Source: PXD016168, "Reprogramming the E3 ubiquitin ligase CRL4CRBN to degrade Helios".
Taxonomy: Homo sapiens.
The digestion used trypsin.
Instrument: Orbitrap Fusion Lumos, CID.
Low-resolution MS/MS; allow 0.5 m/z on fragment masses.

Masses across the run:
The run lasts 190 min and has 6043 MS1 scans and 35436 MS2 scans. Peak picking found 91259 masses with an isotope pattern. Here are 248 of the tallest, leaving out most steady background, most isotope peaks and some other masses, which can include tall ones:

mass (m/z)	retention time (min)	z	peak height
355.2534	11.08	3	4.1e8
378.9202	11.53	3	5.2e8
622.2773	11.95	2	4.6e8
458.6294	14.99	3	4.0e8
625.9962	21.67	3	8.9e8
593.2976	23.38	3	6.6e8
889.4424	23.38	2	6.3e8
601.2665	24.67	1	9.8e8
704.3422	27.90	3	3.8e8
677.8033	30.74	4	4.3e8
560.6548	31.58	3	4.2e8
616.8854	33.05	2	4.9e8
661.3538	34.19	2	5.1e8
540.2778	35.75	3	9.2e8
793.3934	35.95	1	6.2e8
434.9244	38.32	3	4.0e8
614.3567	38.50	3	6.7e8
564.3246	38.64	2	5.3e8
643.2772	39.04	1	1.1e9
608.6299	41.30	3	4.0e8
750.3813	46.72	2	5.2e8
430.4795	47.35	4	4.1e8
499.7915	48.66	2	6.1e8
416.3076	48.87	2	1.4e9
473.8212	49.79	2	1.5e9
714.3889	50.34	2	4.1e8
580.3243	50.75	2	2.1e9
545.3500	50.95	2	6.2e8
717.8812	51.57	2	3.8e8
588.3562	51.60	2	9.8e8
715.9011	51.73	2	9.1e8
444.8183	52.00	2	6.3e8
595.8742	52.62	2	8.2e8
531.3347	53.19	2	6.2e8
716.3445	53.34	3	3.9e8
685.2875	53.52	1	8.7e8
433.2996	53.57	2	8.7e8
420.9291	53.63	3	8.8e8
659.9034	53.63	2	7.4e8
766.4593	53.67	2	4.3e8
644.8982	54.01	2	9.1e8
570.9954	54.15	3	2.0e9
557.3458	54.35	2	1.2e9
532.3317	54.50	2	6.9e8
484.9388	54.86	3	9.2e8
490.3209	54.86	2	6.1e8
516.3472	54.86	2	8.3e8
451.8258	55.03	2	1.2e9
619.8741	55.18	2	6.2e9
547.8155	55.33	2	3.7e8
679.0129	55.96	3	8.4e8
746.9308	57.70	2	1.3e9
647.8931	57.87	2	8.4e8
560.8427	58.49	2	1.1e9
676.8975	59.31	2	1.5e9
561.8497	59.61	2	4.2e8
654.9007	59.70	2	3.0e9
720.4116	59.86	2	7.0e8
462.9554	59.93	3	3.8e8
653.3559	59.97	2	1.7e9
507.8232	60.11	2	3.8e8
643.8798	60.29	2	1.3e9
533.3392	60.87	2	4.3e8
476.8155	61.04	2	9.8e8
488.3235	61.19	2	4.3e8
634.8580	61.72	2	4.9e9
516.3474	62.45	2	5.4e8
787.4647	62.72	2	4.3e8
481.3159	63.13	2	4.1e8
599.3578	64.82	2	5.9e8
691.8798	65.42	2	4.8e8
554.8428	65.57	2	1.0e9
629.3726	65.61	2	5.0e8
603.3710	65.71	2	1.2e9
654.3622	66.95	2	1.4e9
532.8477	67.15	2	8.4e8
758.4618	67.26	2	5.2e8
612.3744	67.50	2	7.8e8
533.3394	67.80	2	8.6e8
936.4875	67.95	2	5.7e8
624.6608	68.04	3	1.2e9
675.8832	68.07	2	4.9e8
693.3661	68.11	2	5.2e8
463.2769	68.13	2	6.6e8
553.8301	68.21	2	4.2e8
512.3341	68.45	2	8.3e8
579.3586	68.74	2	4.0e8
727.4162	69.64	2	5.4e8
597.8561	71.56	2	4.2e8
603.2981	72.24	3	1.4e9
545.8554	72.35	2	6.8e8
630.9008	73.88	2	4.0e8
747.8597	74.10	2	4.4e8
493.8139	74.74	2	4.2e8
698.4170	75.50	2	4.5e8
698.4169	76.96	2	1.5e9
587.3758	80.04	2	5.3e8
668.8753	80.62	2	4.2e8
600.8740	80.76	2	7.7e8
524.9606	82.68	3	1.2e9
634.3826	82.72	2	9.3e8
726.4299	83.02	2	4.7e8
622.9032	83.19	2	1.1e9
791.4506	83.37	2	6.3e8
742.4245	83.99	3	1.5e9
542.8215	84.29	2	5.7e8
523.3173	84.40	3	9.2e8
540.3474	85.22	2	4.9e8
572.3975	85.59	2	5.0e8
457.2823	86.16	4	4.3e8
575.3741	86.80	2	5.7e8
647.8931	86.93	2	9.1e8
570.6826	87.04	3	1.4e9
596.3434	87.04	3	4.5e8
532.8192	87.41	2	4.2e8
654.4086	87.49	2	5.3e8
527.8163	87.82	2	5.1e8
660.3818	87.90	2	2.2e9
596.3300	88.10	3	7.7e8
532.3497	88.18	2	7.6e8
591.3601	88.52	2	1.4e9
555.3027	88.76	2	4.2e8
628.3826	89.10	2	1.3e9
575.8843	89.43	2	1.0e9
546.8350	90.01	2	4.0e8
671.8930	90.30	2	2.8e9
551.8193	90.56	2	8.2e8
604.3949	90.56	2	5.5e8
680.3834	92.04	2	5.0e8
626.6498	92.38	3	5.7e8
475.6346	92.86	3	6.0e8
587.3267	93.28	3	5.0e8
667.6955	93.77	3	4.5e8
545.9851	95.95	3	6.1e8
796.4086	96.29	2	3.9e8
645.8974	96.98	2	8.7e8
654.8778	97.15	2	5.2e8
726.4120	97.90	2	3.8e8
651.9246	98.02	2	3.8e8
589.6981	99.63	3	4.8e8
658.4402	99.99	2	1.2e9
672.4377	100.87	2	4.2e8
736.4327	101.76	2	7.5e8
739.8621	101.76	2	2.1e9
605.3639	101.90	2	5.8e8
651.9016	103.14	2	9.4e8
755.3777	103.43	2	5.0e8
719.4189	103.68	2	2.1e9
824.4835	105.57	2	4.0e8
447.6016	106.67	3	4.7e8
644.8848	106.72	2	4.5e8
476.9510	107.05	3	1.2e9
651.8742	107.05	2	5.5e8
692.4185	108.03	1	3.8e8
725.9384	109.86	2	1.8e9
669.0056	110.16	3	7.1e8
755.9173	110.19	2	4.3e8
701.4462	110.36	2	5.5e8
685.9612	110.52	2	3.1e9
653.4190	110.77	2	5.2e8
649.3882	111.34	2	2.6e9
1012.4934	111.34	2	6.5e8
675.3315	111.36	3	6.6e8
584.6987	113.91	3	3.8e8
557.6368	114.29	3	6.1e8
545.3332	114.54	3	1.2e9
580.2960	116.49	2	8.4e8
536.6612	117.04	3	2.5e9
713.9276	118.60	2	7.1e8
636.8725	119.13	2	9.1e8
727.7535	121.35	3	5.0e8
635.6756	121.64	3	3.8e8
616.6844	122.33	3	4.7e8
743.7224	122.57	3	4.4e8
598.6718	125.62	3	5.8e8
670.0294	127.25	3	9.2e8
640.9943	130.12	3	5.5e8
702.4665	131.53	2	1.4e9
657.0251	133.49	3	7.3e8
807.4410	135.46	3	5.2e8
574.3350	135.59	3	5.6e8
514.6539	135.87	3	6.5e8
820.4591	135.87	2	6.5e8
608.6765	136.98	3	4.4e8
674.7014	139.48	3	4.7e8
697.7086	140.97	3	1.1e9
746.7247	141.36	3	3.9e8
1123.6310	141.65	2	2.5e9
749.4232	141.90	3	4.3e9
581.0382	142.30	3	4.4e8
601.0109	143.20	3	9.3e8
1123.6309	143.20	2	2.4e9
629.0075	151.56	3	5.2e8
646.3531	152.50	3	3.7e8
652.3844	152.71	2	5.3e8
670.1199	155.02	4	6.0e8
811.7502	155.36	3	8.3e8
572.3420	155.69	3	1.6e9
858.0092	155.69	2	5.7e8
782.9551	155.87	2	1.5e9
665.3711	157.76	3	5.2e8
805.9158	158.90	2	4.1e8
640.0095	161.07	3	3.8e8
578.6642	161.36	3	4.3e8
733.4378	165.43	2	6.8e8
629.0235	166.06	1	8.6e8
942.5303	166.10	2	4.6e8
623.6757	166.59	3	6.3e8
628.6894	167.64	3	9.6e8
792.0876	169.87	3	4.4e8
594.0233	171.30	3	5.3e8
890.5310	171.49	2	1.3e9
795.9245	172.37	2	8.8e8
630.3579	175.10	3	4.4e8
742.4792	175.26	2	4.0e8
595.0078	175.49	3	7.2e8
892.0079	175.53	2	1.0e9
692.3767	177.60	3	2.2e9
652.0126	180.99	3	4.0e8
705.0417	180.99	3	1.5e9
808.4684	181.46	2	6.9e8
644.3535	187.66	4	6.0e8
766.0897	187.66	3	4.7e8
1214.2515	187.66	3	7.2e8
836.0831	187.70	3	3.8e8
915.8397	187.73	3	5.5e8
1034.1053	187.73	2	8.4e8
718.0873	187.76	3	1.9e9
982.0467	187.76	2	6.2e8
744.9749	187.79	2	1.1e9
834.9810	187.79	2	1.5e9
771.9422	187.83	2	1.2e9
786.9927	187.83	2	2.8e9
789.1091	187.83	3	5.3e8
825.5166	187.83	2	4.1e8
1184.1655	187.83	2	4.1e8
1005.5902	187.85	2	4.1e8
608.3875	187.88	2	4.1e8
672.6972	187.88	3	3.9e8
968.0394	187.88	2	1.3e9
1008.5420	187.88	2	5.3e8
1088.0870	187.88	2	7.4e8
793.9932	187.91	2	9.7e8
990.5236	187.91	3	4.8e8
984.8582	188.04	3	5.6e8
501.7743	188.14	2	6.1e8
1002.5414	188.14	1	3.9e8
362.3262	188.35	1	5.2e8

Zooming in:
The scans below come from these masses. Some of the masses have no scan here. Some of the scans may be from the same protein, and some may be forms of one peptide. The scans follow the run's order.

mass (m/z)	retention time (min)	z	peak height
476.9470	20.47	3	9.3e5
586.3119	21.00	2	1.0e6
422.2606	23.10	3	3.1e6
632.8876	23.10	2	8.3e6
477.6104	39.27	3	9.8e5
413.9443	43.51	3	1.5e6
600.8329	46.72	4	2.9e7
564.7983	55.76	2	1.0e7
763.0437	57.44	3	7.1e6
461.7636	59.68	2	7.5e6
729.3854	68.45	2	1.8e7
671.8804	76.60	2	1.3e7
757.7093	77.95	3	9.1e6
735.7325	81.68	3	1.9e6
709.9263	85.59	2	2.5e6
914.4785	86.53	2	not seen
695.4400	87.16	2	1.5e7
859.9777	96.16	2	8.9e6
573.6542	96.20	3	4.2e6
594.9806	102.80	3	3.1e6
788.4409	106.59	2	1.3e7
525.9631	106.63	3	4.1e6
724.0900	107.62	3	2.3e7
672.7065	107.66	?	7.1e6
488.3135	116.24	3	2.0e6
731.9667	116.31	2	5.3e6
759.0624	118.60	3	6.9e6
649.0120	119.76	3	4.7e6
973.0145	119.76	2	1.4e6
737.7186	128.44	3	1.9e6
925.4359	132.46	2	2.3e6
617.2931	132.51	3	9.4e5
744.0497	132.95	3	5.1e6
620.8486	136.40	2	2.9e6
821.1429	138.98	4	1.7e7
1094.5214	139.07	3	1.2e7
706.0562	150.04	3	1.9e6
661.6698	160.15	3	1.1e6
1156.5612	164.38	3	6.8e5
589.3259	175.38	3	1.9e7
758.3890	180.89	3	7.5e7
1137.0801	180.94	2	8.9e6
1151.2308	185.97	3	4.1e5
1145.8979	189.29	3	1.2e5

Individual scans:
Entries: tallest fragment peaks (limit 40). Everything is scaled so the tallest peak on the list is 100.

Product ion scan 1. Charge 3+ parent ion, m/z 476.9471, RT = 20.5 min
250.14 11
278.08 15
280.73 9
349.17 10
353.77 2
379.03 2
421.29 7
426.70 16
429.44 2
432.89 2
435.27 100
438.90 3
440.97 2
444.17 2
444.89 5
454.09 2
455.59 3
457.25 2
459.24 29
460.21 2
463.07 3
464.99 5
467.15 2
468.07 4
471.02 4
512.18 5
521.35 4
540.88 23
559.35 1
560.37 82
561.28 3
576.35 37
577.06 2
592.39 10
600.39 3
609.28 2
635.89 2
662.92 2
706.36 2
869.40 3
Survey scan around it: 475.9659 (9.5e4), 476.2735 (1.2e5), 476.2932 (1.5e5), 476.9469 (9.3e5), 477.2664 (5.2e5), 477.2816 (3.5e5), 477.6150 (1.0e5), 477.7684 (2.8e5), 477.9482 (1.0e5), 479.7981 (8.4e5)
Fragment annotation: -
ID: unidentified

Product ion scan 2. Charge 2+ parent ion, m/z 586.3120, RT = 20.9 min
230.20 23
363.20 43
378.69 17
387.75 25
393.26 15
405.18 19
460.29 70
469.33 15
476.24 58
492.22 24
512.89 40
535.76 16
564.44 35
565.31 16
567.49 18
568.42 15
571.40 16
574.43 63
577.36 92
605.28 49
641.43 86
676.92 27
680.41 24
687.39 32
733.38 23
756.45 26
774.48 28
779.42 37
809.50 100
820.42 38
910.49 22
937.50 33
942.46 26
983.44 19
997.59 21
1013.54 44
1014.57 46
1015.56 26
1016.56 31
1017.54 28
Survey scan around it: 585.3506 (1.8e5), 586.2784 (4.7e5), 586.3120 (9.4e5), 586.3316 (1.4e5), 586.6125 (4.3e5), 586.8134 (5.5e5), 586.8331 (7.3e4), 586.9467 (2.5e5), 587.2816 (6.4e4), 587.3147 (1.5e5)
Fragment annotation: y3 = 363.20; b1 = 393.26; y4 = 492.22; b3 = 567.49; prec-H2O++ = 577.36; y5 = 605.28; b4 = 680.41; y7 = 779.42; b5 = 809.50; b6 = 910.49; b7 = 997.59
ID: [+229.1629]-YSSLETSR 99%
From: Geranylgeranyl transferase type-1 subunit beta (PGGT1B, P53609)

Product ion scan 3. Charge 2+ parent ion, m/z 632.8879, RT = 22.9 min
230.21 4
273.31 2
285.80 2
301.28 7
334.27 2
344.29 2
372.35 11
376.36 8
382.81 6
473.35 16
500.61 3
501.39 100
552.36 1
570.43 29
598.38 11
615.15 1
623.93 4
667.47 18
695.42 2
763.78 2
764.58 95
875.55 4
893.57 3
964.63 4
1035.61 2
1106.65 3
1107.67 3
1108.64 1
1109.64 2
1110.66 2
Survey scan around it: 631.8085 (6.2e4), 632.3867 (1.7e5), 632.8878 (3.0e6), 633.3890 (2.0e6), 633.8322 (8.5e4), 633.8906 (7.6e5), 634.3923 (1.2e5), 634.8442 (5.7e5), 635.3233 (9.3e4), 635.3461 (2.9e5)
Fragment annotation: a1 = 273.31; b1 = 301.28; a2 = 344.29; b2 = 372.35; y1 = 376.36; y5++ = 382.81; y2 or a3 = 473.35; b3 = 501.39; y3 = 570.43; b4 = 598.38; prec-H2O++ = 623.93; y4 = 667.47; b5 = 695.42; y5 = 764.58; y6-H2O = 875.55; y6 = 893.57; y7 = 964.63
ID: [+229.1629]-AAEPPPPK[+229.1629] 99%
From: Cyclin-K (CCNK, O75909)

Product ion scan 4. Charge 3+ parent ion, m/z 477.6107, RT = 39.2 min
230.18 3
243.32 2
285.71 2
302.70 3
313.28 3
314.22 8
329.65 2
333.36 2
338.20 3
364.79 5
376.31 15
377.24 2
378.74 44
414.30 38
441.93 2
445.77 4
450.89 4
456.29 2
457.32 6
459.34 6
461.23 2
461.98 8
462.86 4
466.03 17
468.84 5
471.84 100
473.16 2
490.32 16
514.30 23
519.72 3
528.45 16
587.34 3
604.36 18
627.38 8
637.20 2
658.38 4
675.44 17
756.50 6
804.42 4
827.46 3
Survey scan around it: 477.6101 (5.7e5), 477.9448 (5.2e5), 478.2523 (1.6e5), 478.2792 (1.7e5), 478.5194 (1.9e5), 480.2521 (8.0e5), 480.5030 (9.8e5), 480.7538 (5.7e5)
Fragment annotation: y3++ = 302.70; b3++ = 314.22; y4++ = 338.20; y1 = 376.31; b4++ = 378.74; b5++ = 414.30; y6++ = 459.34; y2 = 490.32; b2 = 514.30; b7++ = 528.45; y3-NH3 = 587.34; y3 = 604.36; b3 = 627.38; y4-NH3 = 658.38; y4 = 675.44; b4 = 756.50; y5 = 804.42; b5 = 827.46
ID: [+229.1629]-FHLEANNK[+229.1629] 99%
From: Zinc finger and BTB domain-containing protein 40 (ZBTB40, Q9NUA8)

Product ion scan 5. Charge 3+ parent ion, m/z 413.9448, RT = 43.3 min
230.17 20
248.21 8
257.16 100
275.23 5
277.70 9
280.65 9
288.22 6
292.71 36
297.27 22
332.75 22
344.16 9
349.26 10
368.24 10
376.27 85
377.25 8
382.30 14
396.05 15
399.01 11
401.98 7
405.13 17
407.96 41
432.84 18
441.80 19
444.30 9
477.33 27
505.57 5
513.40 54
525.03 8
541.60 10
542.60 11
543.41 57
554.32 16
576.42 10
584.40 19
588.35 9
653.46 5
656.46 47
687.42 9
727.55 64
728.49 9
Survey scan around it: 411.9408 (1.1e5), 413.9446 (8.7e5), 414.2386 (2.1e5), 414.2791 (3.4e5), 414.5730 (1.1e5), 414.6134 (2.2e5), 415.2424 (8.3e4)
Fragment annotation: y2++ = 257.16; y3++ = 292.71; y4++ = 349.26; y1 = 376.27; y1 13C = 377.25; y5++ = 399.01; prec-H2O+++ = 407.96; b6++ = 432.84; b2 = 444.30; y2 = 513.40; b3 = 543.41; y3 = 584.40; b4 = 656.46; b5 = 727.55; b5 13C = 728.49
ID: [+229.1629]-TIVLAHK[+229.1629] 98%
From: S-adenosylmethionine synthase isoform type-2 (MAT2A, P31153)

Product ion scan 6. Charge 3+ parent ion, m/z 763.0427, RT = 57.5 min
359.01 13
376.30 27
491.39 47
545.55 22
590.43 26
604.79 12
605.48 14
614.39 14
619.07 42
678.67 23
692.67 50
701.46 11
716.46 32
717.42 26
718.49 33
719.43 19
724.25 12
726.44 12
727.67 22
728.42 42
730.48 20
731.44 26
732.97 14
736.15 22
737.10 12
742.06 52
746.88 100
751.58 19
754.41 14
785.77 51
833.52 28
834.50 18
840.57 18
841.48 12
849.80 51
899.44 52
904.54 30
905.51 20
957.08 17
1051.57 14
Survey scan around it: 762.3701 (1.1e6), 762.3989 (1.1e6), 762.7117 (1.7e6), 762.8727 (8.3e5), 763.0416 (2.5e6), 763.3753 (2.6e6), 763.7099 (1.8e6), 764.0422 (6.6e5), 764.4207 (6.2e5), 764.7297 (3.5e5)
Fragment annotation: y1 = 376.30; y2 = 491.39; b8++ = 545.55; y3 = 590.43; b9++ = 619.07; b10++ = 692.67; y4-NH3 = 701.46; y4 = 718.49; y4 13C = 719.43; b5 = 726.44; b12++ = 785.77; y5 = 833.52; y5 13C = 834.50; b13-H2O++ = 840.57; b13++ or y12++ = 849.80; y6 = 904.54; y6 13C = 905.51; y7 = 1051.57
ID: [+229.1629]-SASNHSEM[+15.9949]FFADQVDK[+229.1629] 99%
From: Lysine-specific demethylase PHF2 (PHF2, O75151)

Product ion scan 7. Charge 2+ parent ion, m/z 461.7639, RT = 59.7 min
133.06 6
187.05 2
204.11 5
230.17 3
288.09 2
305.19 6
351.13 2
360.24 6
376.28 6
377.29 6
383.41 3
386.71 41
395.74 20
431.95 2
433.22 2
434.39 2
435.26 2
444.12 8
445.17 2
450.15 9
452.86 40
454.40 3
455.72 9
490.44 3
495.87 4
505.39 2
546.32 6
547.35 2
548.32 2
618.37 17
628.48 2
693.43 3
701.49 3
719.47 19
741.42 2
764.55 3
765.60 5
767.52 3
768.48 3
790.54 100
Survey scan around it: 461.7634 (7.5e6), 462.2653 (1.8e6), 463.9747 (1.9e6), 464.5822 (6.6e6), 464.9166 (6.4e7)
Fragment annotation: y1 = 133.06; y2 = 204.11; y3 = 305.19; y4 = 376.28; b1 = 377.29; prec-H2O++ = 452.86; b2 = 490.44; y6 = 546.32; b3 = 547.35; b4 = 618.37; b5-H2O = 701.49; b5 = 719.47; b6 = 790.54
ID: [+229.1629]-FIGATAN 99%
From: Ribonuclease H2 subunit C (RNASEH2C, Q8TDP1)

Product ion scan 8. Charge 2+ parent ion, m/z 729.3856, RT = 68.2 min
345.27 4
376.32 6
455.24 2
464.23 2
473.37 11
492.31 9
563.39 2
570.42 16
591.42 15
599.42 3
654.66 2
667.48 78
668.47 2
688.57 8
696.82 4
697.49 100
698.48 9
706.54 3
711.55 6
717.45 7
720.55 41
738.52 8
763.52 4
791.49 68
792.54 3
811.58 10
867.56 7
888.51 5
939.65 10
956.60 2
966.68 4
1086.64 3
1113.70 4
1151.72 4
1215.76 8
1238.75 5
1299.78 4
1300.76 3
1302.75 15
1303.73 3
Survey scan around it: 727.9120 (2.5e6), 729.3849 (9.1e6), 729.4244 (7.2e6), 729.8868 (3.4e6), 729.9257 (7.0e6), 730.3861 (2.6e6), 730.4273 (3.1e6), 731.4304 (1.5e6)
Fragment annotation: b3 = 599.42; b4 = 698.48; prec-H2O++ = 720.55; b5 = 811.58; b6 = 939.65; b7 = 1086.64; b8 = 1215.76; b9 = 1302.75; b9 13C = 1303.73
ID: [+229.1629]-LQQVLQM[+15.9949]ESH 80%; something else 20%
From: Importin subunit beta-1 (KPNB1, Q14974), if the peptide is right

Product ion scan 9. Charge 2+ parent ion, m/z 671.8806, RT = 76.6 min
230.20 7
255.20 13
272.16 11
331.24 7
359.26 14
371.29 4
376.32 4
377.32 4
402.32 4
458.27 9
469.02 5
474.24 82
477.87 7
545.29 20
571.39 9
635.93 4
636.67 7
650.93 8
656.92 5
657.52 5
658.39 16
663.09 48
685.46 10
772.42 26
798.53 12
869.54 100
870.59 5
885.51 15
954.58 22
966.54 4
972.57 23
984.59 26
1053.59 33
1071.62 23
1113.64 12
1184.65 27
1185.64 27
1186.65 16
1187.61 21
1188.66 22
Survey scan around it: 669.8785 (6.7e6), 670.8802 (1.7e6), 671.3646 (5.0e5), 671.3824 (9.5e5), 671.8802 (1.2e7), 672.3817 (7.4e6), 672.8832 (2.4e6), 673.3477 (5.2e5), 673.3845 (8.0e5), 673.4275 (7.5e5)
Fragment annotation: y2-NH3 = 255.20; y2 = 272.16; a1 = 331.24; b1 = 359.26; y3 = 371.29; y4 = 458.27; b2 = 474.24; b3 = 545.29; y5 = 571.39; b4 = 658.39; prec-H2O++ = 663.09; y6 = 685.46; b5 = 772.42; y7 = 798.53; y8 = 869.54; y8 13C = 870.59; b6 = 885.51; b7-H2O = 954.58; y9-H2O = 966.54; b7 = 972.57; y9 = 984.59; b8-H2O = 1053.59; b8 = 1071.62
ID: [+229.1629]-EDALNLSVPR 99%
From: Chromodomain-helicase-DNA-binding protein 7 (CHD7, Q9P2D1)

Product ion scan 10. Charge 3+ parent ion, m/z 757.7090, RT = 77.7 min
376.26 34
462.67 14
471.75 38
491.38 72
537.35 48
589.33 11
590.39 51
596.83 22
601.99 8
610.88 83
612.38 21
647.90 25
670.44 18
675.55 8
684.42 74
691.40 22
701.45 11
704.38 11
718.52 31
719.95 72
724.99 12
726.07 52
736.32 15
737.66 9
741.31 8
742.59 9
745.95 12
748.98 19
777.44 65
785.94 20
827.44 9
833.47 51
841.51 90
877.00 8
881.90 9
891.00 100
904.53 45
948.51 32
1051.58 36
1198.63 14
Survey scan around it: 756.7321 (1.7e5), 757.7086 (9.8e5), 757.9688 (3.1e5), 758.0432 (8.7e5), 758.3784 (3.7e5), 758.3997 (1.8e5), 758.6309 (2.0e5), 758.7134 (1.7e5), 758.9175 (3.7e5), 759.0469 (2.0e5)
Against scan 6, this peptide measures about 16.00 Da lighter. Recurring here: that scan's y1, y2, y3, y4, y5, y6 and y7. Moved by the same mass, divided by the ion's charge: scan 6's b8++ to 537.35, b9++ to 610.88, b10++ to 684.42, b12++ to 777.44.
Fragment annotation: y1 = 376.26; b7++ = 471.75; y2 = 491.38; b8++ = 537.35; b4 = 589.33; y3 = 590.39; b9-H2O++ = 601.99; b9++ = 610.88; b10-H2O++ = 675.55; b10++ = 684.42; y4-NH3 = 701.45; y4 = 718.52; b11++ = 719.95; b12++ = 777.44; y5 = 833.47; b13++ = 841.51; b14-H2O++ = 881.90; b14++ = 891.00; y6 = 904.53; b15++ = 948.51; y7 = 1051.58; y8 = 1198.63
ID: [+229.1629]-SASNHSEMFFADQVDK[+229.1629] 99%
From: Lysine-specific demethylase PHF2 (PHF2, O75151)

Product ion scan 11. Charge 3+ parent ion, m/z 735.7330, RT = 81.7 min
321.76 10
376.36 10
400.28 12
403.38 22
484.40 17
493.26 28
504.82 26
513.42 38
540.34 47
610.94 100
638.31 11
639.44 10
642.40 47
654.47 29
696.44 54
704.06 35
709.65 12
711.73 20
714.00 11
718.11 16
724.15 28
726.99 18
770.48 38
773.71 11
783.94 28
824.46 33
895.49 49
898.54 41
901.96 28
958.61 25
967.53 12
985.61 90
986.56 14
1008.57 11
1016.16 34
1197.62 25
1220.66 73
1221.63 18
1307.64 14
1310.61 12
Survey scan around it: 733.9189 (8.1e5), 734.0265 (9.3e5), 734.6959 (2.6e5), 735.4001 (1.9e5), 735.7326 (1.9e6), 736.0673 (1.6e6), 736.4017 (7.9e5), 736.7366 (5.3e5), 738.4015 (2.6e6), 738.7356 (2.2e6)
Fragment annotation: b4++ = 321.76; b2 = 400.28; y3 = 403.38; b7++ = 493.26; y9++ = 504.82; b3 = 513.42; y4 = 540.34; y11++ = 610.94; b4 = 642.40; y12++ = 654.47; y6 = 696.44; b5 = 770.48; b13++ = 783.94; y7 = 824.46; y8 = 895.49; b6 = 898.54; b15++ = 901.96; b16++ = 958.61; b7-H2O = 967.53; b7 = 985.61; b7 13C = 986.56; y9 = 1008.57; b17++ = 1016.16; b9 = 1197.62; y11 = 1220.66; y11 13C = 1221.63; y12 = 1307.64; b10 = 1310.61
ID: [+229.1629]-VALEQQSPDIAQGVHLDR 99%
From: S-adenosylmethionine synthase isoform type-2 (MAT2A, P31153)

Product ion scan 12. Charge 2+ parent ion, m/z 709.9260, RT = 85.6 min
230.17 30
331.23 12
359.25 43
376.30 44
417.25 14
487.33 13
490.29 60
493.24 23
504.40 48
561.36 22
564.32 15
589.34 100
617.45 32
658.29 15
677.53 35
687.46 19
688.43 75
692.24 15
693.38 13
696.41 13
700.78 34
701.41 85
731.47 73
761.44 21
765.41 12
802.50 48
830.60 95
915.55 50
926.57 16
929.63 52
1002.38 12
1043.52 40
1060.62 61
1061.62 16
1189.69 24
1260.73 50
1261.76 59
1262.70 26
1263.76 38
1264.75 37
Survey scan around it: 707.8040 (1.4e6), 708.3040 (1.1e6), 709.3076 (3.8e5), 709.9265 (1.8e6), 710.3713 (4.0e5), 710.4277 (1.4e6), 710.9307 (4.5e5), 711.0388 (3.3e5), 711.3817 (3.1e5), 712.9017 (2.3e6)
Fragment annotation: a1 = 331.23; b1 = 359.25; y1 = 376.30; y2-NH3 = 487.33; b2 = 490.29; y2 = 504.40; a3 = 561.36; b3 = 589.34; y3 = 617.45; b4 = 688.43; prec-H2O++ = 701.41; y4 = 731.47; b5 = 802.50; y5 = 830.60; b6 = 915.55; y6 = 929.63; b7 = 1043.52; y7 = 1060.62; y7 13C = 1061.62
ID: [+229.1629]-EMVVNLQK[+229.1629] 99%
From: TATA box-binding protein-associated factor RNA polymerase I subunit B (TAF1B, Q53T94)

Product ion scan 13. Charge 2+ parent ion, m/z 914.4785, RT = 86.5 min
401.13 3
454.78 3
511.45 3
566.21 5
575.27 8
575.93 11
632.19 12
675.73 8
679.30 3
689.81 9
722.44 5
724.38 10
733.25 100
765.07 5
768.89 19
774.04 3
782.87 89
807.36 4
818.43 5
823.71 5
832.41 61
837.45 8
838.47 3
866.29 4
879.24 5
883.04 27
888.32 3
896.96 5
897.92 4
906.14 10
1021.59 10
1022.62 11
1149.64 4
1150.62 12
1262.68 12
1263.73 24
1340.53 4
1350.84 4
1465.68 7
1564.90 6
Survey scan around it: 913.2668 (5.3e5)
Fragment annotation: b7++ = 511.45; b8++ = 575.27; b9++ = 632.19; y6 = 679.30; b4 = 722.44; b11++ = 733.25; b12++ = 782.87; y7 = 807.36; b13++ = 832.41; b5 = 837.45; b5 13C = 838.47; b7 = 1021.59; b8 = 1149.64; b9 = 1262.68
ID: [+229.1629]-VQHQDALQISDVVM[+15.9949] 99%
From: Importin subunit beta-1 (KPNB1, Q14974)

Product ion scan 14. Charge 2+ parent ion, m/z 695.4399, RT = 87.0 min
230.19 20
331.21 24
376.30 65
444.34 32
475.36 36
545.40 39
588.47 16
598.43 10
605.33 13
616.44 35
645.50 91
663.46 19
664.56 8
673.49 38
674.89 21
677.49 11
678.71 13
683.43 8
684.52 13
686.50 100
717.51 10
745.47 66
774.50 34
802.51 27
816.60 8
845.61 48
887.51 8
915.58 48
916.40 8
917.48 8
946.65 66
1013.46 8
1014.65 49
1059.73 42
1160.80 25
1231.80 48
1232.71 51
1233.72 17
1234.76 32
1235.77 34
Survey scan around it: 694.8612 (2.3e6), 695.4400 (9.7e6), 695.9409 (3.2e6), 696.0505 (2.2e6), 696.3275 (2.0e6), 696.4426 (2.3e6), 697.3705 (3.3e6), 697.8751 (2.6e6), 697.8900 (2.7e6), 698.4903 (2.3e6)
Fragment annotation: b1 = 331.21; y1 = 376.30; b2 = 444.34; y2 = 475.36; b3 = 545.40; y3 = 588.47; b4-H2O = 598.43; b4 = 616.44; y4 = 645.50; prec-H2O++ = 686.50; a5 = 717.51; b5 = 745.47; y5 = 774.50; b6 = 802.51; y6 = 845.61; b7 = 915.58; b7 13C = 916.40; y7 = 946.65; b8 = 1014.65; y8 = 1059.73
ID: [+229.1629]-TLTAEGLVK[+229.1629] 99%
From: Zinc finger and BTB domain-containing protein 40 (ZBTB40, Q9NUA8)

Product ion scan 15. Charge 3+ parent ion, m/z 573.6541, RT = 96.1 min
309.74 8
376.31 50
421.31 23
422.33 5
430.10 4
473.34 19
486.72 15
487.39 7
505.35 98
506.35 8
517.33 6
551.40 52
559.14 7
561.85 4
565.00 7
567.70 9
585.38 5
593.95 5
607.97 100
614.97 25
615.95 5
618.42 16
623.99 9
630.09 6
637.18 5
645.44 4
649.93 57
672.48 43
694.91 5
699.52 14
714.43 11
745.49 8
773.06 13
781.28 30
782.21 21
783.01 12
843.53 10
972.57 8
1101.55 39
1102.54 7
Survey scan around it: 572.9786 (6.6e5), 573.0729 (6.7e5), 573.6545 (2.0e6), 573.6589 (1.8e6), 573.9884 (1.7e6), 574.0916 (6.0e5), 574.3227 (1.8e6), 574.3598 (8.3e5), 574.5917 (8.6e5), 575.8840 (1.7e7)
Fragment annotation: y3++ = 309.74; y1 = 376.31; b6++ = 486.72; y2 = 505.35; y2 13C = 506.35; b7++ = 551.40; b3 = 585.38; b8++ = 607.97; y3 = 618.42; b9++ = 672.48; b4 = 714.43; b5 = 843.53; b6 = 972.57; b7 = 1101.55; b7 13C = 1102.54
ID: [+229.1629]-ELLEEEEIEK[+229.1629] 99%
From: Bridging integrator 2 (BIN2, Q9UBW5)

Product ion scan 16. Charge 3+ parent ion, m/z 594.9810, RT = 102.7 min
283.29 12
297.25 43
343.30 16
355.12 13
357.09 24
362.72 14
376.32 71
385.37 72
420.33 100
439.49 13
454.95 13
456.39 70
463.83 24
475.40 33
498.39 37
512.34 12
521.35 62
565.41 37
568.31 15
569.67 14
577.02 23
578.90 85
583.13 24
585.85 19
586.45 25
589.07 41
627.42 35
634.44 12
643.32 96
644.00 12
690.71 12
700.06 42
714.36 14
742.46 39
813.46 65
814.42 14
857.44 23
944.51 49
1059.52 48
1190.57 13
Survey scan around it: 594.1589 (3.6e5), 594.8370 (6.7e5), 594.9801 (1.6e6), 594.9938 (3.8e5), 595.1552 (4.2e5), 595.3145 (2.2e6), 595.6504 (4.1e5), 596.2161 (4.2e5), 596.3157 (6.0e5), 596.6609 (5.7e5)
Fragment annotation: b3++ = 297.25; b1 = 343.30; b4++ or y6-H2O++ = 362.72; y3 = 385.37; b6-H2O++ = 454.95; b2 = 456.39; b6++ or y8-H2O++ = 463.83; y4 = 498.39; b7-H2O++ = 512.34; b7++ = 521.35; a3 = 565.41; b8++ = 578.90; prec-H2O+++ = 589.07; y5 = 627.42; b9-H2O++ = 634.44; b9++ = 643.32; b10++ = 700.06; y6 = 742.46; y7 = 857.44; y8 = 944.51; y9 = 1059.52; y10 = 1190.57
ID: [+229.1629]-LLHMDSDDEIPIR 99%
From: Centrosome and spindle pole-associated protein 1 (CSPP1, Q1MSJ5)

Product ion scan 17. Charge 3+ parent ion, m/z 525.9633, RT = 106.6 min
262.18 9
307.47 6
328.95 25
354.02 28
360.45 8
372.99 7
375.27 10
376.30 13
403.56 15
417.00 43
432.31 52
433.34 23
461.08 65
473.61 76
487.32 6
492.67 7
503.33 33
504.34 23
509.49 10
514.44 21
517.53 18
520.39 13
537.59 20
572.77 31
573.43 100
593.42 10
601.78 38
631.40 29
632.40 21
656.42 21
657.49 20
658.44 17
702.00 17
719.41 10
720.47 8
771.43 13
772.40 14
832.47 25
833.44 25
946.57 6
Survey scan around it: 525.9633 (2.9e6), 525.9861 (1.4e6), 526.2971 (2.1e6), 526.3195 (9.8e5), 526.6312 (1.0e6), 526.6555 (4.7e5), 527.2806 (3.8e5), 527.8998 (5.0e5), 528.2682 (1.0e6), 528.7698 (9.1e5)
Fragment annotation: y2 = 262.18; y6-H2O++ = 307.47; b4++ = 360.45; y7++ = 372.99; y3 = 375.27; b5++ = 417.00; y4 = 432.31; b6++ = 473.61; y5 = 503.33; prec-H2O+++ = 520.39; b7++ = 537.59; b8++ = 572.77; b9++ = 601.78; y6 = 631.40; b4 = 719.41; b5 = 832.47
ID: [+229.1629]-TQMELLQAGLSR 99%
From: Chromodomain-helicase-DNA-binding protein 7 (CHD7, Q9P2D1)

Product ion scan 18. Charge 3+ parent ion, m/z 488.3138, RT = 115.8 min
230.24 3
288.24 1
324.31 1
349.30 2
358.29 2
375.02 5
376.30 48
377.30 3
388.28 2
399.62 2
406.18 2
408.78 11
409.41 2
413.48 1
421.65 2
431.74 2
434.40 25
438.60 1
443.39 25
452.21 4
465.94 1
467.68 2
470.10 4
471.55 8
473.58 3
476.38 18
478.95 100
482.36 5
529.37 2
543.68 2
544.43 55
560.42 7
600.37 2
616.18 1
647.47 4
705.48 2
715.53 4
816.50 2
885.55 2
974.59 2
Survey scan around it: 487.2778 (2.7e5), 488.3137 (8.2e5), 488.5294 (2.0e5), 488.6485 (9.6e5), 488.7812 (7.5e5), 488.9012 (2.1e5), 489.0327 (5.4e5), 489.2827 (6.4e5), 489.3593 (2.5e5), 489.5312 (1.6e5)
Fragment annotation: y5++ = 375.02; y1 = 376.30; y1 13C = 377.30; b6++ = 408.78; b7-H2O++ = 443.39; b7++ = 452.21; y7++ = 467.68; b8-H2O++ = 478.95; prec-H2O+++ = 482.36; b3 = 529.37; b9++ = 544.43; y3 = 560.42; y4 = 647.47; b5 = 715.53; b6 = 816.50; b8 = 974.59
ID: [+229.1629]-SVISVTSALK[+229.1629] 99%
From: Serine/threonine-protein kinase Nek1 (NEK1, Q96PY6)

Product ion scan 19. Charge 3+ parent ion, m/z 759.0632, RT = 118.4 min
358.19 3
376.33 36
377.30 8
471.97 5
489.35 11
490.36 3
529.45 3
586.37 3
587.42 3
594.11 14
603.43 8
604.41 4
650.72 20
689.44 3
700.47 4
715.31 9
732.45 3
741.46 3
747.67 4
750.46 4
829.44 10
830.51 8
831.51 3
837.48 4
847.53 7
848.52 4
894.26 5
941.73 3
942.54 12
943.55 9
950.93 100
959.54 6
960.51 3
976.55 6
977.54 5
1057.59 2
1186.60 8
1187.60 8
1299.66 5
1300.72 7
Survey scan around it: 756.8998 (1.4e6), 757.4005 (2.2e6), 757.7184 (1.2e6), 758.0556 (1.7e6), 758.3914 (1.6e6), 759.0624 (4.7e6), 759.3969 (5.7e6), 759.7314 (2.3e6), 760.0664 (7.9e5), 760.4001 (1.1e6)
Fragment annotation: y1 = 376.33; y1 13C = 377.30; y2 = 489.35; y2 13C = 490.36; b7++ = 529.45; y3-NH3 = 586.37; b3 = 587.42; b8++ = 594.11; y3 = 603.43; b9++ = 650.72; b4 = 700.47; y4 = 732.45; b5 = 829.44; y5 = 847.53; y5 13C = 848.52; b6 = 942.54; b6 13C = 943.55; b14++ = 950.93; y6 = 976.55; y6 13C = 977.54; b7 = 1057.59; b8 = 1186.60; b9 = 1299.66
ID: [+229.1629]-QDNLEIDEIEDENIK[+229.1629] 99%
From: Serine/threonine-protein kinase Nek1 (NEK1, Q96PY6)

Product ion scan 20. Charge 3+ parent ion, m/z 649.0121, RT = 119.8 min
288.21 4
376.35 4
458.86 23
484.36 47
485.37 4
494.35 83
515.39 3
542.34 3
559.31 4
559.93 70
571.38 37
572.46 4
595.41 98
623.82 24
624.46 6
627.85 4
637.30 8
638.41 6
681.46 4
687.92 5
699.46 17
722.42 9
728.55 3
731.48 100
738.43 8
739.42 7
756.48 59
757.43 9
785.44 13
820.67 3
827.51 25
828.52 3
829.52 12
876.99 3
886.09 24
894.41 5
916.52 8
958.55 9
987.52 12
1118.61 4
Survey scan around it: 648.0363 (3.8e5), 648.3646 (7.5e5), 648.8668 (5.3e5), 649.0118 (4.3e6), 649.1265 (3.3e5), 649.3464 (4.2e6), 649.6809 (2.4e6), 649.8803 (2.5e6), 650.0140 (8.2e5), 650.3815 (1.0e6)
Fragment annotation: y2 = 288.21; b8++ = 458.86; y4 = 484.36; b9++ = 494.35; y10++ = 515.39; b4 = 542.34; b10++ = 559.93; y5 = 571.38; y5 13C = 572.46; b11++ = 595.41; b12++ = 623.82; y6-H2O = 681.46; b13++ = 687.92; y6 = 699.46; b14-H2O++ = 722.42; b6 = 728.55; b14++ = 731.48; y7-H2O = 738.43; y7 = 756.48; y7 13C = 757.43; b7 = 785.44; b16-H2O++ = 820.67; y8 = 827.51; y8 13C = 828.52; b16++ = 829.52; b17-H2O++ = 876.99; b17++ = 886.09; b8 = 916.52; y9 = 958.55; b9 = 987.52; b10 = 1118.61
ID: [+229.1629]-AAAVDAGMAMAGQSPVLR 99%
From: Polypyrimidine tract-binding protein 1 (PTBP1, P26599)

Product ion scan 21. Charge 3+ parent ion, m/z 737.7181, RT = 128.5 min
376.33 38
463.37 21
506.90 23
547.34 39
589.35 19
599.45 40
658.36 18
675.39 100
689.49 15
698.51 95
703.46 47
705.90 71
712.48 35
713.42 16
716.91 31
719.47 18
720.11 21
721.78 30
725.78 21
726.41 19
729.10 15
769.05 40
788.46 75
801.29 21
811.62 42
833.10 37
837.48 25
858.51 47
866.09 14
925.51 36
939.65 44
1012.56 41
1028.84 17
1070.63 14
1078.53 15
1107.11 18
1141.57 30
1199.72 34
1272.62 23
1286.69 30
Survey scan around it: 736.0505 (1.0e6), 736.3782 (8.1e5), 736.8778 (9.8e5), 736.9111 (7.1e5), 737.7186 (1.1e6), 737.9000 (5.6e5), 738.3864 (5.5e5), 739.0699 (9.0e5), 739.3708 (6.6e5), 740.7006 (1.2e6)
Fragment annotation: y8++ = 463.37; y9++ = 506.90; y5 = 547.34; b3 = 599.45; y6-NH3 = 658.36; y6 = 675.39; b4 = 698.51; b10-H2O++ = 703.46; b10++ = 712.48; b11++ = 769.05; y7 = 788.46; b5 = 811.62; b12++ = 833.10; y8 = 925.51; b6 = 939.65; y9 = 1012.56; b7 = 1070.63; y10 = 1141.57; b8 = 1199.72; y11 = 1272.62; b9 = 1286.69
ID: [+229.1629]-LQQVLQMESHIQSTSD[-18.0106]R 30%; [+229.1629]-LQQVLQMESHIQST[-18.0106]SDR 20%; [+229.1629]-LQQVLQMESHIQSTS[-18.0106]DR 20%; [+229.1629]-LQQVLQMESHIQS[-18.0106]TSDR 15%
Same sequence; the site is what is uncertain.
From: Importin subunit beta-1 (KPNB1, Q14974)

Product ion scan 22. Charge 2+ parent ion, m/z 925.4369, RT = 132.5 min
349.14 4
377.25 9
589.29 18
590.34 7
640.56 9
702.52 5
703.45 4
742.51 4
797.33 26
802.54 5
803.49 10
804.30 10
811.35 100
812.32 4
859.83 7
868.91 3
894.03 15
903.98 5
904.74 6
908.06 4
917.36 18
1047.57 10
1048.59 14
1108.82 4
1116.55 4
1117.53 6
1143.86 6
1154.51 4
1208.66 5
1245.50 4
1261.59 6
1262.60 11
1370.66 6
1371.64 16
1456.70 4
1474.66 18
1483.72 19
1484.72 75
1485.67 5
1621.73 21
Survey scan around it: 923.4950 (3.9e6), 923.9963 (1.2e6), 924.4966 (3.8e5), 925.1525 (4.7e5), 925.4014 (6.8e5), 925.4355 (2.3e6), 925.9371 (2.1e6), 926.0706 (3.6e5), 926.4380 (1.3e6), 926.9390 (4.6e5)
Fragment annotation: b1 = 377.25; b3 = 589.29; b3 13C = 590.34; b4 = 702.52; b5 = 803.49; b11++ = 811.35; prec-NH3++ = 917.36; b7 = 1047.57; y10 = 1261.59; b9 = 1370.66; y12-NH3 = 1456.70; b10 = 1483.72
ID: [+229.1629]-FPDITEDC[+57.0215]YLHPN 99%
From: TATA box-binding protein-associated factor RNA polymerase I subunit B (TAF1B, Q53T94)

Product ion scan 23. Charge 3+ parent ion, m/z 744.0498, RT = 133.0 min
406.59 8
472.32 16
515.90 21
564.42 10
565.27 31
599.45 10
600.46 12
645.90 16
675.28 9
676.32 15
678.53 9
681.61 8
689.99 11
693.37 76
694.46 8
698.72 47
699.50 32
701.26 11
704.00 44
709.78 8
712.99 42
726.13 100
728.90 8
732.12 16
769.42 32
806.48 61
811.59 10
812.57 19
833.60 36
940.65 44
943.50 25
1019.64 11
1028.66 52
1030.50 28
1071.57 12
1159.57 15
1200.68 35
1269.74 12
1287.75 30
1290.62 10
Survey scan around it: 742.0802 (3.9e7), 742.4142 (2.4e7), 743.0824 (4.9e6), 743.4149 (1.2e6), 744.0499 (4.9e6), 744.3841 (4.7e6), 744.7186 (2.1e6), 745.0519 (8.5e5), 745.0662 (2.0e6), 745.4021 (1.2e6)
Fragment annotation: b2 or y8++ = 472.32; y9++ = 515.90; y5 = 565.27; b3 = 600.46; y11++ = 645.90; y6-H2O = 675.28; y6-NH3 = 676.32; b4-H2O = 681.61; y6 = 693.37; y6 13C = 694.46; b10-H2O++ = 704.00; y12++ = 709.78; b10++ = 712.99; b11++ = 769.42; y7 = 806.48; b5 = 812.57; b12++ = 833.60; b6 = 940.65; y8 = 943.50; b16-H2O++ = 1019.64; b16++ = 1028.66; y9 = 1030.50; b7 = 1071.57; y10 = 1159.57; b8 = 1200.68; b9-H2O = 1269.74; b9 = 1287.75; y11 = 1290.62
ID: [+229.1629]-LQ[+0.9840]QVLQMESHIQSTSDR 60%; [+229.1629]-LQQ[+0.9840]VLQMESHIQSTSDR 35%
Same sequence; the site is what is uncertain.
From: Importin subunit beta-1 (KPNB1, Q14974)

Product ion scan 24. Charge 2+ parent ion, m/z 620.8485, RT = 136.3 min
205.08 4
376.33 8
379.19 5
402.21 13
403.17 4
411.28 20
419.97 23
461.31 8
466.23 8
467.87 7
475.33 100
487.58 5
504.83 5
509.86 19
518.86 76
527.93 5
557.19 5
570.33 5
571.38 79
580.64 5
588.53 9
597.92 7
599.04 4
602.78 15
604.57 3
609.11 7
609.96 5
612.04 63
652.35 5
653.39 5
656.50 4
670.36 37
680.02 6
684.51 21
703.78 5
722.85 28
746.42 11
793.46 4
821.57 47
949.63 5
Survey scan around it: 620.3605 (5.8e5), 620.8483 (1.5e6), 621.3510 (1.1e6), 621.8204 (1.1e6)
Fragment annotation: y1 = 205.08; y3-H2O = 402.21; b5++ = 411.28; b6++ = 475.33; b7-H2O++ = 509.86; b7++ = 518.86; y4 = 557.19; b3 = 571.38; prec-H2O++ = 612.04; y5-H2O = 652.35; y5-NH3 = 653.39; a4 = 656.50; y5 = 670.36; b4 = 684.51; b5 = 821.57; b6 = 949.63
ID: [+229.1629]-LLDLHQSW 99%
From: Geranylgeranyl transferase type-1 subunit beta (PGGT1B, P53609)

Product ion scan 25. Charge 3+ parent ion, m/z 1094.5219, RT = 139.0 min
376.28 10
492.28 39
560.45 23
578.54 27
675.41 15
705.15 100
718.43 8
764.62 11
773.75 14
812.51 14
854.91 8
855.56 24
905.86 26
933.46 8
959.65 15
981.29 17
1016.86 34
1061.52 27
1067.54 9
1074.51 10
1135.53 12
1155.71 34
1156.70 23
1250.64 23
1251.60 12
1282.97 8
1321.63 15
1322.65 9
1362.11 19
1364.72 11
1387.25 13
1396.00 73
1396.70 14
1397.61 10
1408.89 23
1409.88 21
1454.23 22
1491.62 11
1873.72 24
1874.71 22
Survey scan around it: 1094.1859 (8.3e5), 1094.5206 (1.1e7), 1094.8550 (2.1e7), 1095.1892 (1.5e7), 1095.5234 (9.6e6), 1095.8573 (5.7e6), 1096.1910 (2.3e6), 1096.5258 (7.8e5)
Fragment annotation: y1 = 376.28; b2 = 492.28; y3 = 560.45; y8++ = 578.54; y4 = 675.41; y11++ = 705.15; b4 = 718.43; y12-H2O++ = 764.62; y12++ = 773.75; y5 = 812.51; y13++ = 854.91; y14++ = 905.86; b6 = 933.46; y6 = 959.65; y15++ = 981.29; y16++ = 1016.86; y17++ = 1074.51; b8 = 1135.53; y8 = 1155.71; y8 13C = 1156.70; b9 = 1250.64; b9 13C = 1251.60; y21++ = 1282.97; b10 = 1321.63; b10 13C = 1322.65; y23++ = 1396.00; y11 = 1408.89; y11 13C = 1409.88; b14 = 1873.72; b14 13C = 1874.71
ID: [+229.1629]-FDPETNSDDAC[+47.9847]TYHPGVPVFHDALK[+229.1629] 90%
From: Cysteine and histidine-rich domain-containing protein 1 (CHORDC1, Q9UHD1)

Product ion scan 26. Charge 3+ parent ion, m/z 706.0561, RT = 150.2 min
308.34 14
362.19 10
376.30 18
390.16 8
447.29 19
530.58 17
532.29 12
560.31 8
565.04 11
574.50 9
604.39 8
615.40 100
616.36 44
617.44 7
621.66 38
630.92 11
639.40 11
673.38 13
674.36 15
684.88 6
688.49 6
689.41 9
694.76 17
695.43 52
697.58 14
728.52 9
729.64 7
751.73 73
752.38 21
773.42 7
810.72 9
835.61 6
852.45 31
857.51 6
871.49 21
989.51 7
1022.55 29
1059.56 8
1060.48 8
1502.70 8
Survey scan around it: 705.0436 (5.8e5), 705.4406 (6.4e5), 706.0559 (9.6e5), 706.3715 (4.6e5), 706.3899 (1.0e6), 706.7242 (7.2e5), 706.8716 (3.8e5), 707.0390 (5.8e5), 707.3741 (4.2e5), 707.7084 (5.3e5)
Fragment annotation: y4++ = 308.34; y1 = 376.30; y2 = 447.29; b7++ = 530.58; y9++ = 565.04; y4 = 615.40; y4 13C = 616.36; b9-H2O++ = 621.66; b4 = 674.36; b10++ = 694.76; y5 = 728.52; b11++ = 751.73; y6 = 857.51; b7 = 1059.56
ID: [+229.1629]-AEPM[+15.9949]QWASLELPAAK[+229.1629] 99%
From: Cysteine and histidine-rich domain-containing protein 1 (CHORDC1, Q9UHD1)

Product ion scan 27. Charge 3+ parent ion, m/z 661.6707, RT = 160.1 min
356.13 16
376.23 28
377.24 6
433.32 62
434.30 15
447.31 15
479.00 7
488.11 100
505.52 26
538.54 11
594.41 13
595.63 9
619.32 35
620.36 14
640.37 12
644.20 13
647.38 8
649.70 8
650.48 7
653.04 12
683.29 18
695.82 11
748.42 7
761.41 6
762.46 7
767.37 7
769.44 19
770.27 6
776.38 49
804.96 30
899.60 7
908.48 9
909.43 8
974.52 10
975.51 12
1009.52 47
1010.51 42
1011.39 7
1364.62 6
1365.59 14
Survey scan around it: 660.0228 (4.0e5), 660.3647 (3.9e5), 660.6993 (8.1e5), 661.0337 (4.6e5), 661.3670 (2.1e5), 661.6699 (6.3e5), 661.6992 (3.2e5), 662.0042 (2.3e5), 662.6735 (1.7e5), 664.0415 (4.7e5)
Fragment annotation: y1 = 376.23; y1 13C = 377.24; y2 = 433.32; y2 13C = 434.30; y6-H2O++ = 479.00; y6++ = 488.11; b7++ = 505.52; y7++ = 538.54; y3 = 619.32; y3 13C = 620.36; b10++ = 683.29; y4 = 748.42; b5 = 761.41; b6 = 908.48; y6 = 974.52; b7 = 1009.52; b10 = 1364.62
ID: [+229.1629]-DVAMDFTPEEWGK[+229.1629] 99%
From: Zinc finger protein 286A (ZNF286A, Q9HBT8)

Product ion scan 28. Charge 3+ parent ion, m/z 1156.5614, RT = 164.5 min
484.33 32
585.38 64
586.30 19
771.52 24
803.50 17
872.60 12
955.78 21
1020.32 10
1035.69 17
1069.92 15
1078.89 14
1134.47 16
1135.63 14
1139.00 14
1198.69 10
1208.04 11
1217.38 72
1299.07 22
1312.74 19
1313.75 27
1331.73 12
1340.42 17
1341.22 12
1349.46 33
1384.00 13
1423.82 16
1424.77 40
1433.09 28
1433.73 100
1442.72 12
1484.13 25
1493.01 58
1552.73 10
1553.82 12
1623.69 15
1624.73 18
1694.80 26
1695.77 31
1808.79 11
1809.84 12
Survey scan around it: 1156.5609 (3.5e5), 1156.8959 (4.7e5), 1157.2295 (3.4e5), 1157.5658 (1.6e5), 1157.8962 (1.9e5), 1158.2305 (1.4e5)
Fragment annotation: y4 = 484.33; y5 = 585.38; y5 13C = 586.30; y7 = 771.52; b5 = 803.50; y8 = 872.60; b15++ = 955.78; y9 = 1035.69; y10 = 1198.69; b19-H2O++ = 1208.04; b19++ = 1217.38; b20++ = 1299.07; y11 = 1312.74; b21-H2O++ = 1340.42; b21++ = 1349.46; b10 = 1423.82; b24++ = 1493.01; b11 = 1552.73; y27-H2O++ = 1553.82; b12 = 1623.69; b12 13C = 1624.73; b13 = 1694.80; b13 13C = 1695.77; b14 = 1808.79; b14 13C = 1809.84
ID: [+229.1629]-NQAFIEM[+15.9949]NTEEAANTM[+15.9949]VNYYTSVTPVLR 90%
From: Polypyrimidine tract-binding protein 1 (PTBP1, P26599)

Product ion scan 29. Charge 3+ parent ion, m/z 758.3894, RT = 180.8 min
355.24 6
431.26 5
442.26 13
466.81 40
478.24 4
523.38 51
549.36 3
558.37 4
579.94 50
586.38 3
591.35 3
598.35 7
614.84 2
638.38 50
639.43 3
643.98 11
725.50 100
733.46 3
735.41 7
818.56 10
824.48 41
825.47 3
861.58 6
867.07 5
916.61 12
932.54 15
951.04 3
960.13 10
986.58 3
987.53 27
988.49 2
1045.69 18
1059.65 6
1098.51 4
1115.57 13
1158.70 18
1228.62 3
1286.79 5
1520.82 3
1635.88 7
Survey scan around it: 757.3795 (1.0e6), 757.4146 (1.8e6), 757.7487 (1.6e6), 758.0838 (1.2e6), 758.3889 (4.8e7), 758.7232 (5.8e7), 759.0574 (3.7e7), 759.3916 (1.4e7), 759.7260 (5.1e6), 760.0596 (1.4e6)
Fragment annotation: y3 = 355.24; b5++ = 431.26; y4 = 442.26; b6++ = 466.81; b7++ or y5-H2O = 523.38; y10-H2O++ = 549.36; b8++ = 579.94; b3 = 586.38; y11++ = 614.84; y6 = 638.38; y6 13C = 639.43; b9++ = 643.98; b10++ = 725.50; b4 = 733.46; y7-H2O = 735.41; b12++ = 818.56; y8 = 824.48; y8 13C = 825.47; b5 = 861.58; b13++ = 867.07; b14++ = 916.61; b6 = 932.54; b15-H2O++ = 951.04; b15++ = 960.13; b16-H2O++ = 986.58; y9 = 987.53; y9 13C = 988.49; b7 = 1045.69; b17++ = 1059.65; y10-NH3 = 1098.51; y10 = 1115.57; b8 = 1158.70; y11 = 1228.62; b9 = 1286.79; b11 = 1520.82; b12 = 1635.88
ID: [+229.1629]-NNQFQALLQYADPVSAQH 99%
From: Polypyrimidine tract-binding protein 1 (PTBP1, P26599)

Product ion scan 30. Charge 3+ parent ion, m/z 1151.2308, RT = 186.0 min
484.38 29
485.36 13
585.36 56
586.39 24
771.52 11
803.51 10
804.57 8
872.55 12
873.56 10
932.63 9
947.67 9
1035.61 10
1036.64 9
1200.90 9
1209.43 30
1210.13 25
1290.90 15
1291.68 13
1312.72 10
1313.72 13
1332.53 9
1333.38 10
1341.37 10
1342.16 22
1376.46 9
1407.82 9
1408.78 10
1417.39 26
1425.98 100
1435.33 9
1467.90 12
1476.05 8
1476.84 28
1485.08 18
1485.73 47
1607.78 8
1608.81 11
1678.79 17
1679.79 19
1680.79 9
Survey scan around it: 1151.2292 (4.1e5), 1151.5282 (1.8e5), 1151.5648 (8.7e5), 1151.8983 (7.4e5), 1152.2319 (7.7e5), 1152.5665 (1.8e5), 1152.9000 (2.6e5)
Relative to scan 28, the neutral mass is about 15.99 Da lighter. Recurring here: scan 28's b5, y4, y5, y7, y8, y9 and y11. Shifted by that mass, divided by the ion's charge: scan 28's b10 to 1407.82, b12 to 1607.78, b13 to 1678.79, b15++ to 947.67, b19++ to 1209.43.
Fragment annotation: y4 = 484.38; y4 13C = 485.36; y5 = 585.36; y5 13C = 586.39; y7 = 771.52; b5 = 803.51; y8 = 872.55; b6 = 932.63; b15++ = 947.67; y9 = 1035.61; b19++ = 1209.43; b20++ = 1290.90; y11 = 1312.72; b21++ = 1341.37; b10 = 1407.82; b24++ = 1485.08; b12 = 1607.78; b13 = 1678.79; b13 13C = 1679.79
ID: [+229.1629]-NQAFIEMNTEEAANTM[+15.9949]VNYYTSVTPVLR 90%
From: Polypyrimidine tract-binding protein 1 (PTBP1, P26599)

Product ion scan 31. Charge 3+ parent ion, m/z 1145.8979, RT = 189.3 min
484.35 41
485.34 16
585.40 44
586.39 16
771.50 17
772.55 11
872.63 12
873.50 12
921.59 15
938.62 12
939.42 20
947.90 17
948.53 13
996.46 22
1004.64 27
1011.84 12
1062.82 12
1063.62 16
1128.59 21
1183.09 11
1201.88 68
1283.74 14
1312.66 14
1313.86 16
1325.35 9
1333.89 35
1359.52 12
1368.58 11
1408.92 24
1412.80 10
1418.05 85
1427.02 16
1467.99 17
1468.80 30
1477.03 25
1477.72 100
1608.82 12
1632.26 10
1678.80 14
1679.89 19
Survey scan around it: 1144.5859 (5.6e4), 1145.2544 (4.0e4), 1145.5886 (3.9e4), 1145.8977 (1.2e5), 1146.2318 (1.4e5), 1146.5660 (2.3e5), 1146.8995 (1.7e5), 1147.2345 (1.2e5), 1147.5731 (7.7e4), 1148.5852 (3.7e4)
Against scan 30, the neutral mass is about 16.00 Da lighter. Shared peaks include scan 30's b13, b15++, y4, y5, y7, y8 and y11. Shifted by that mass, divided by the ion's charge: scan 30's b24++ to 1477.03.
Fragment annotation: y4 = 484.35; y4 13C = 485.34; y5 = 585.40; y5 13C = 586.39; y7 = 771.50; y8 = 872.63; b15-H2O++ = 938.62; b15++ = 947.90; b17++ = 1062.82; b7 = 1063.62; y11 = 1312.66; b24-H2O++ = 1467.99; b24++ = 1477.03; b13 = 1678.80
ID: [+229.1629]-NQAFIEMNTEEAANTMVNYYTSVTPVLR 90%
From: Polypyrimidine tract-binding protein 1 (PTBP1, P26599)

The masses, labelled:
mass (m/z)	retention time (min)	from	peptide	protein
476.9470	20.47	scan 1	no label	-
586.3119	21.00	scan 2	[+229.1629]-YSSLETSR	PGGT1B
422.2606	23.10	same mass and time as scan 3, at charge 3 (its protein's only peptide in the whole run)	[+229.1629]-AAEPPPPK[+229.1629]	CCNK (rests on one peptide)
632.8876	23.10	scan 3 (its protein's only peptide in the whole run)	[+229.1629]-AAEPPPPK[+229.1629]	CCNK (rests on one peptide)
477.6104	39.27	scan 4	[+229.1629]-FHLEANNK[+229.1629]	ZBTB40
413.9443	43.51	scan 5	[+229.1629]-TIVLAHK[+229.1629]	MAT2A
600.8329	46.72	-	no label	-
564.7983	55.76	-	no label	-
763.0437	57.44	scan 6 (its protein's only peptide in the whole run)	[+229.1629]-SASNHSEM[+15.9949]FFADQVDK[+229.1629]	PHF2 (rests on one peptide)
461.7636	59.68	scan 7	[+229.1629]-FIGATAN	RNASEH2C
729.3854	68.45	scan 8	[+229.1629]-LQQVLQM[+15.9949]ESH (uncertain)	KPNB1, if the peptide is right
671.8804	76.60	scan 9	[+229.1629]-EDALNLSVPR	CHD7
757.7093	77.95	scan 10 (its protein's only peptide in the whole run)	[+229.1629]-SASNHSEMFFADQVDK[+229.1629]	PHF2 (rests on one peptide)
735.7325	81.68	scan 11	[+229.1629]-VALEQQSPDIAQGVHLDR	MAT2A
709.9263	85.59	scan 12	[+229.1629]-EMVVNLQK[+229.1629]	TAF1B
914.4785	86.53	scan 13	[+229.1629]-VQHQDALQISDVVM[+15.9949]	KPNB1
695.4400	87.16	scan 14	[+229.1629]-TLTAEGLVK[+229.1629]	ZBTB40
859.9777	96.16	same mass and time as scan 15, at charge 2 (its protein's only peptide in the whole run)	[+229.1629]-ELLEEEEIEK[+229.1629]	BIN2 (rests on one peptide)
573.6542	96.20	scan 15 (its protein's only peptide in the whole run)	[+229.1629]-ELLEEEEIEK[+229.1629]	BIN2 (rests on one peptide)
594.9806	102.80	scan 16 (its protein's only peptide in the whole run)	[+229.1629]-LLHMDSDDEIPIR	CSPP1 (rests on one peptide)
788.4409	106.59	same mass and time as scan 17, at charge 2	[+229.1629]-TQMELLQAGLSR	CHD7
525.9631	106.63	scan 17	[+229.1629]-TQMELLQAGLSR	CHD7
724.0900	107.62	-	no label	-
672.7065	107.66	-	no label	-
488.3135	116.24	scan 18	[+229.1629]-SVISVTSALK[+229.1629]	NEK1
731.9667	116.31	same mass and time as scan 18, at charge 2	[+229.1629]-SVISVTSALK[+229.1629]	NEK1
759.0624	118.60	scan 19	[+229.1629]-QDNLEIDEIEDENIK[+229.1629]	NEK1
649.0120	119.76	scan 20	[+229.1629]-AAAVDAGMAMAGQSPVLR	PTBP1
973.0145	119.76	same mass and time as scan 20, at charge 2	[+229.1629]-AAAVDAGMAMAGQSPVLR	PTBP1
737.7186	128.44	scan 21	[+229.1629]-LQQVLQMESHIQSTSD[-18.0106]R (site uncertain)	KPNB1
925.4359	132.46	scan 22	[+229.1629]-FPDITEDC[+57.0215]YLHPN	TAF1B
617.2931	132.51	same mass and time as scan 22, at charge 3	[+229.1629]-FPDITEDC[+57.0215]YLHPN	TAF1B
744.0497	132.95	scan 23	[+229.1629]-LQ[+0.9840]QVLQMESHIQSTSDR (site uncertain)	KPNB1
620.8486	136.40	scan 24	[+229.1629]-LLDLHQSW	PGGT1B
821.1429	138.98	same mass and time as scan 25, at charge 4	[+229.1629]-FDPETNSDDAC[+47.9847]TYHPGVPVFHDALK[+229.1629]	CHORDC1
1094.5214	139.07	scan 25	[+229.1629]-FDPETNSDDAC[+47.9847]TYHPGVPVFHDALK[+229.1629]	CHORDC1
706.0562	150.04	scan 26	[+229.1629]-AEPM[+15.9949]QWASLELPAAK[+229.1629]	CHORDC1
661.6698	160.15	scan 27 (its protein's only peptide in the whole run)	[+229.1629]-DVAMDFTPEEWGK[+229.1629]	ZNF286A (rests on one peptide)
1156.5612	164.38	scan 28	[+229.1629]-NQAFIEM[+15.9949]NTEEAANTM[+15.9949]VNYYTSVTPVLR	PTBP1
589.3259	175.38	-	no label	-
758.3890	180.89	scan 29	[+229.1629]-NNQFQALLQYADPVSAQH	PTBP1
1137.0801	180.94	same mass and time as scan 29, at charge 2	[+229.1629]-NNQFQALLQYADPVSAQH	PTBP1
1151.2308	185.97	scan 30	[+229.1629]-NQAFIEMNTEEAANTM[+15.9949]VNYYTSVTPVLR	PTBP1
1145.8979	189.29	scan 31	[+229.1629]-NQAFIEMNTEEAANTMVNYYTSVTPVLR	PTBP1

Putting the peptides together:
- Scans 2 and 24: 2 peptides of Geranylgeranyl transferase type-1 subunit beta (PGGT1B, P53609). These scans cover residues 40-47 and 354-361 of its 377 residues.
- Scans 4 and 14: 2 peptides of Zinc finger and BTB domain-containing protein 40 (ZBTB40, Q9NUA8). These scans cover residues 416-424 and 686-693 of its 1239 residues.
- Scans 5 and 11: 2 peptides of S-adenosylmethionine synthase isoform type-2 (MAT2A, P31153). These scans cover residues 108-125 and 153-159 of its 395 residues.
- Scans 9 and 17: 2 peptides of Chromodomain-helicase-DNA-binding protein 7 (CHD7, Q9P2D1). These scans cover residues 2389-2398 and 2480-2491 of its 2997 residues.
- Scans 12 and 22: 2 peptides of TATA box-binding protein-associated factor RNA polymerase I subunit B (TAF1B, Q53T94). These scans cover residues 293-305 and 448-455 of its 588 residues.
- Scans 13, 21 and 23: 2 peptides of Importin subunit beta-1 (KPNB1, Q14974). These scans cover residues 558-574 and 595-608 of its 876 residues. Scan 8 may belong here too.
- Scans 18 and 19: 2 peptides of Serine/threonine-protein kinase Nek1 (NEK1, Q96PY6). These scans cover residues 672-681 and 1074-1088 of its 1258 residues.
- Scans 20, 28, 29, 30 and 31: 3 peptides of Polypyrimidine tract-binding protein 1 (PTBP1, P26599). These scans cover residues 95-122, 168-185 and 219-236 of its 557 residues.
- Scans 25 and 26: 2 peptides of Cysteine and histidine-rich domain-containing protein 1 (CHORDC1, Q9UHD1). These scans cover residues 14-38 and 307-321 of its 332 residues.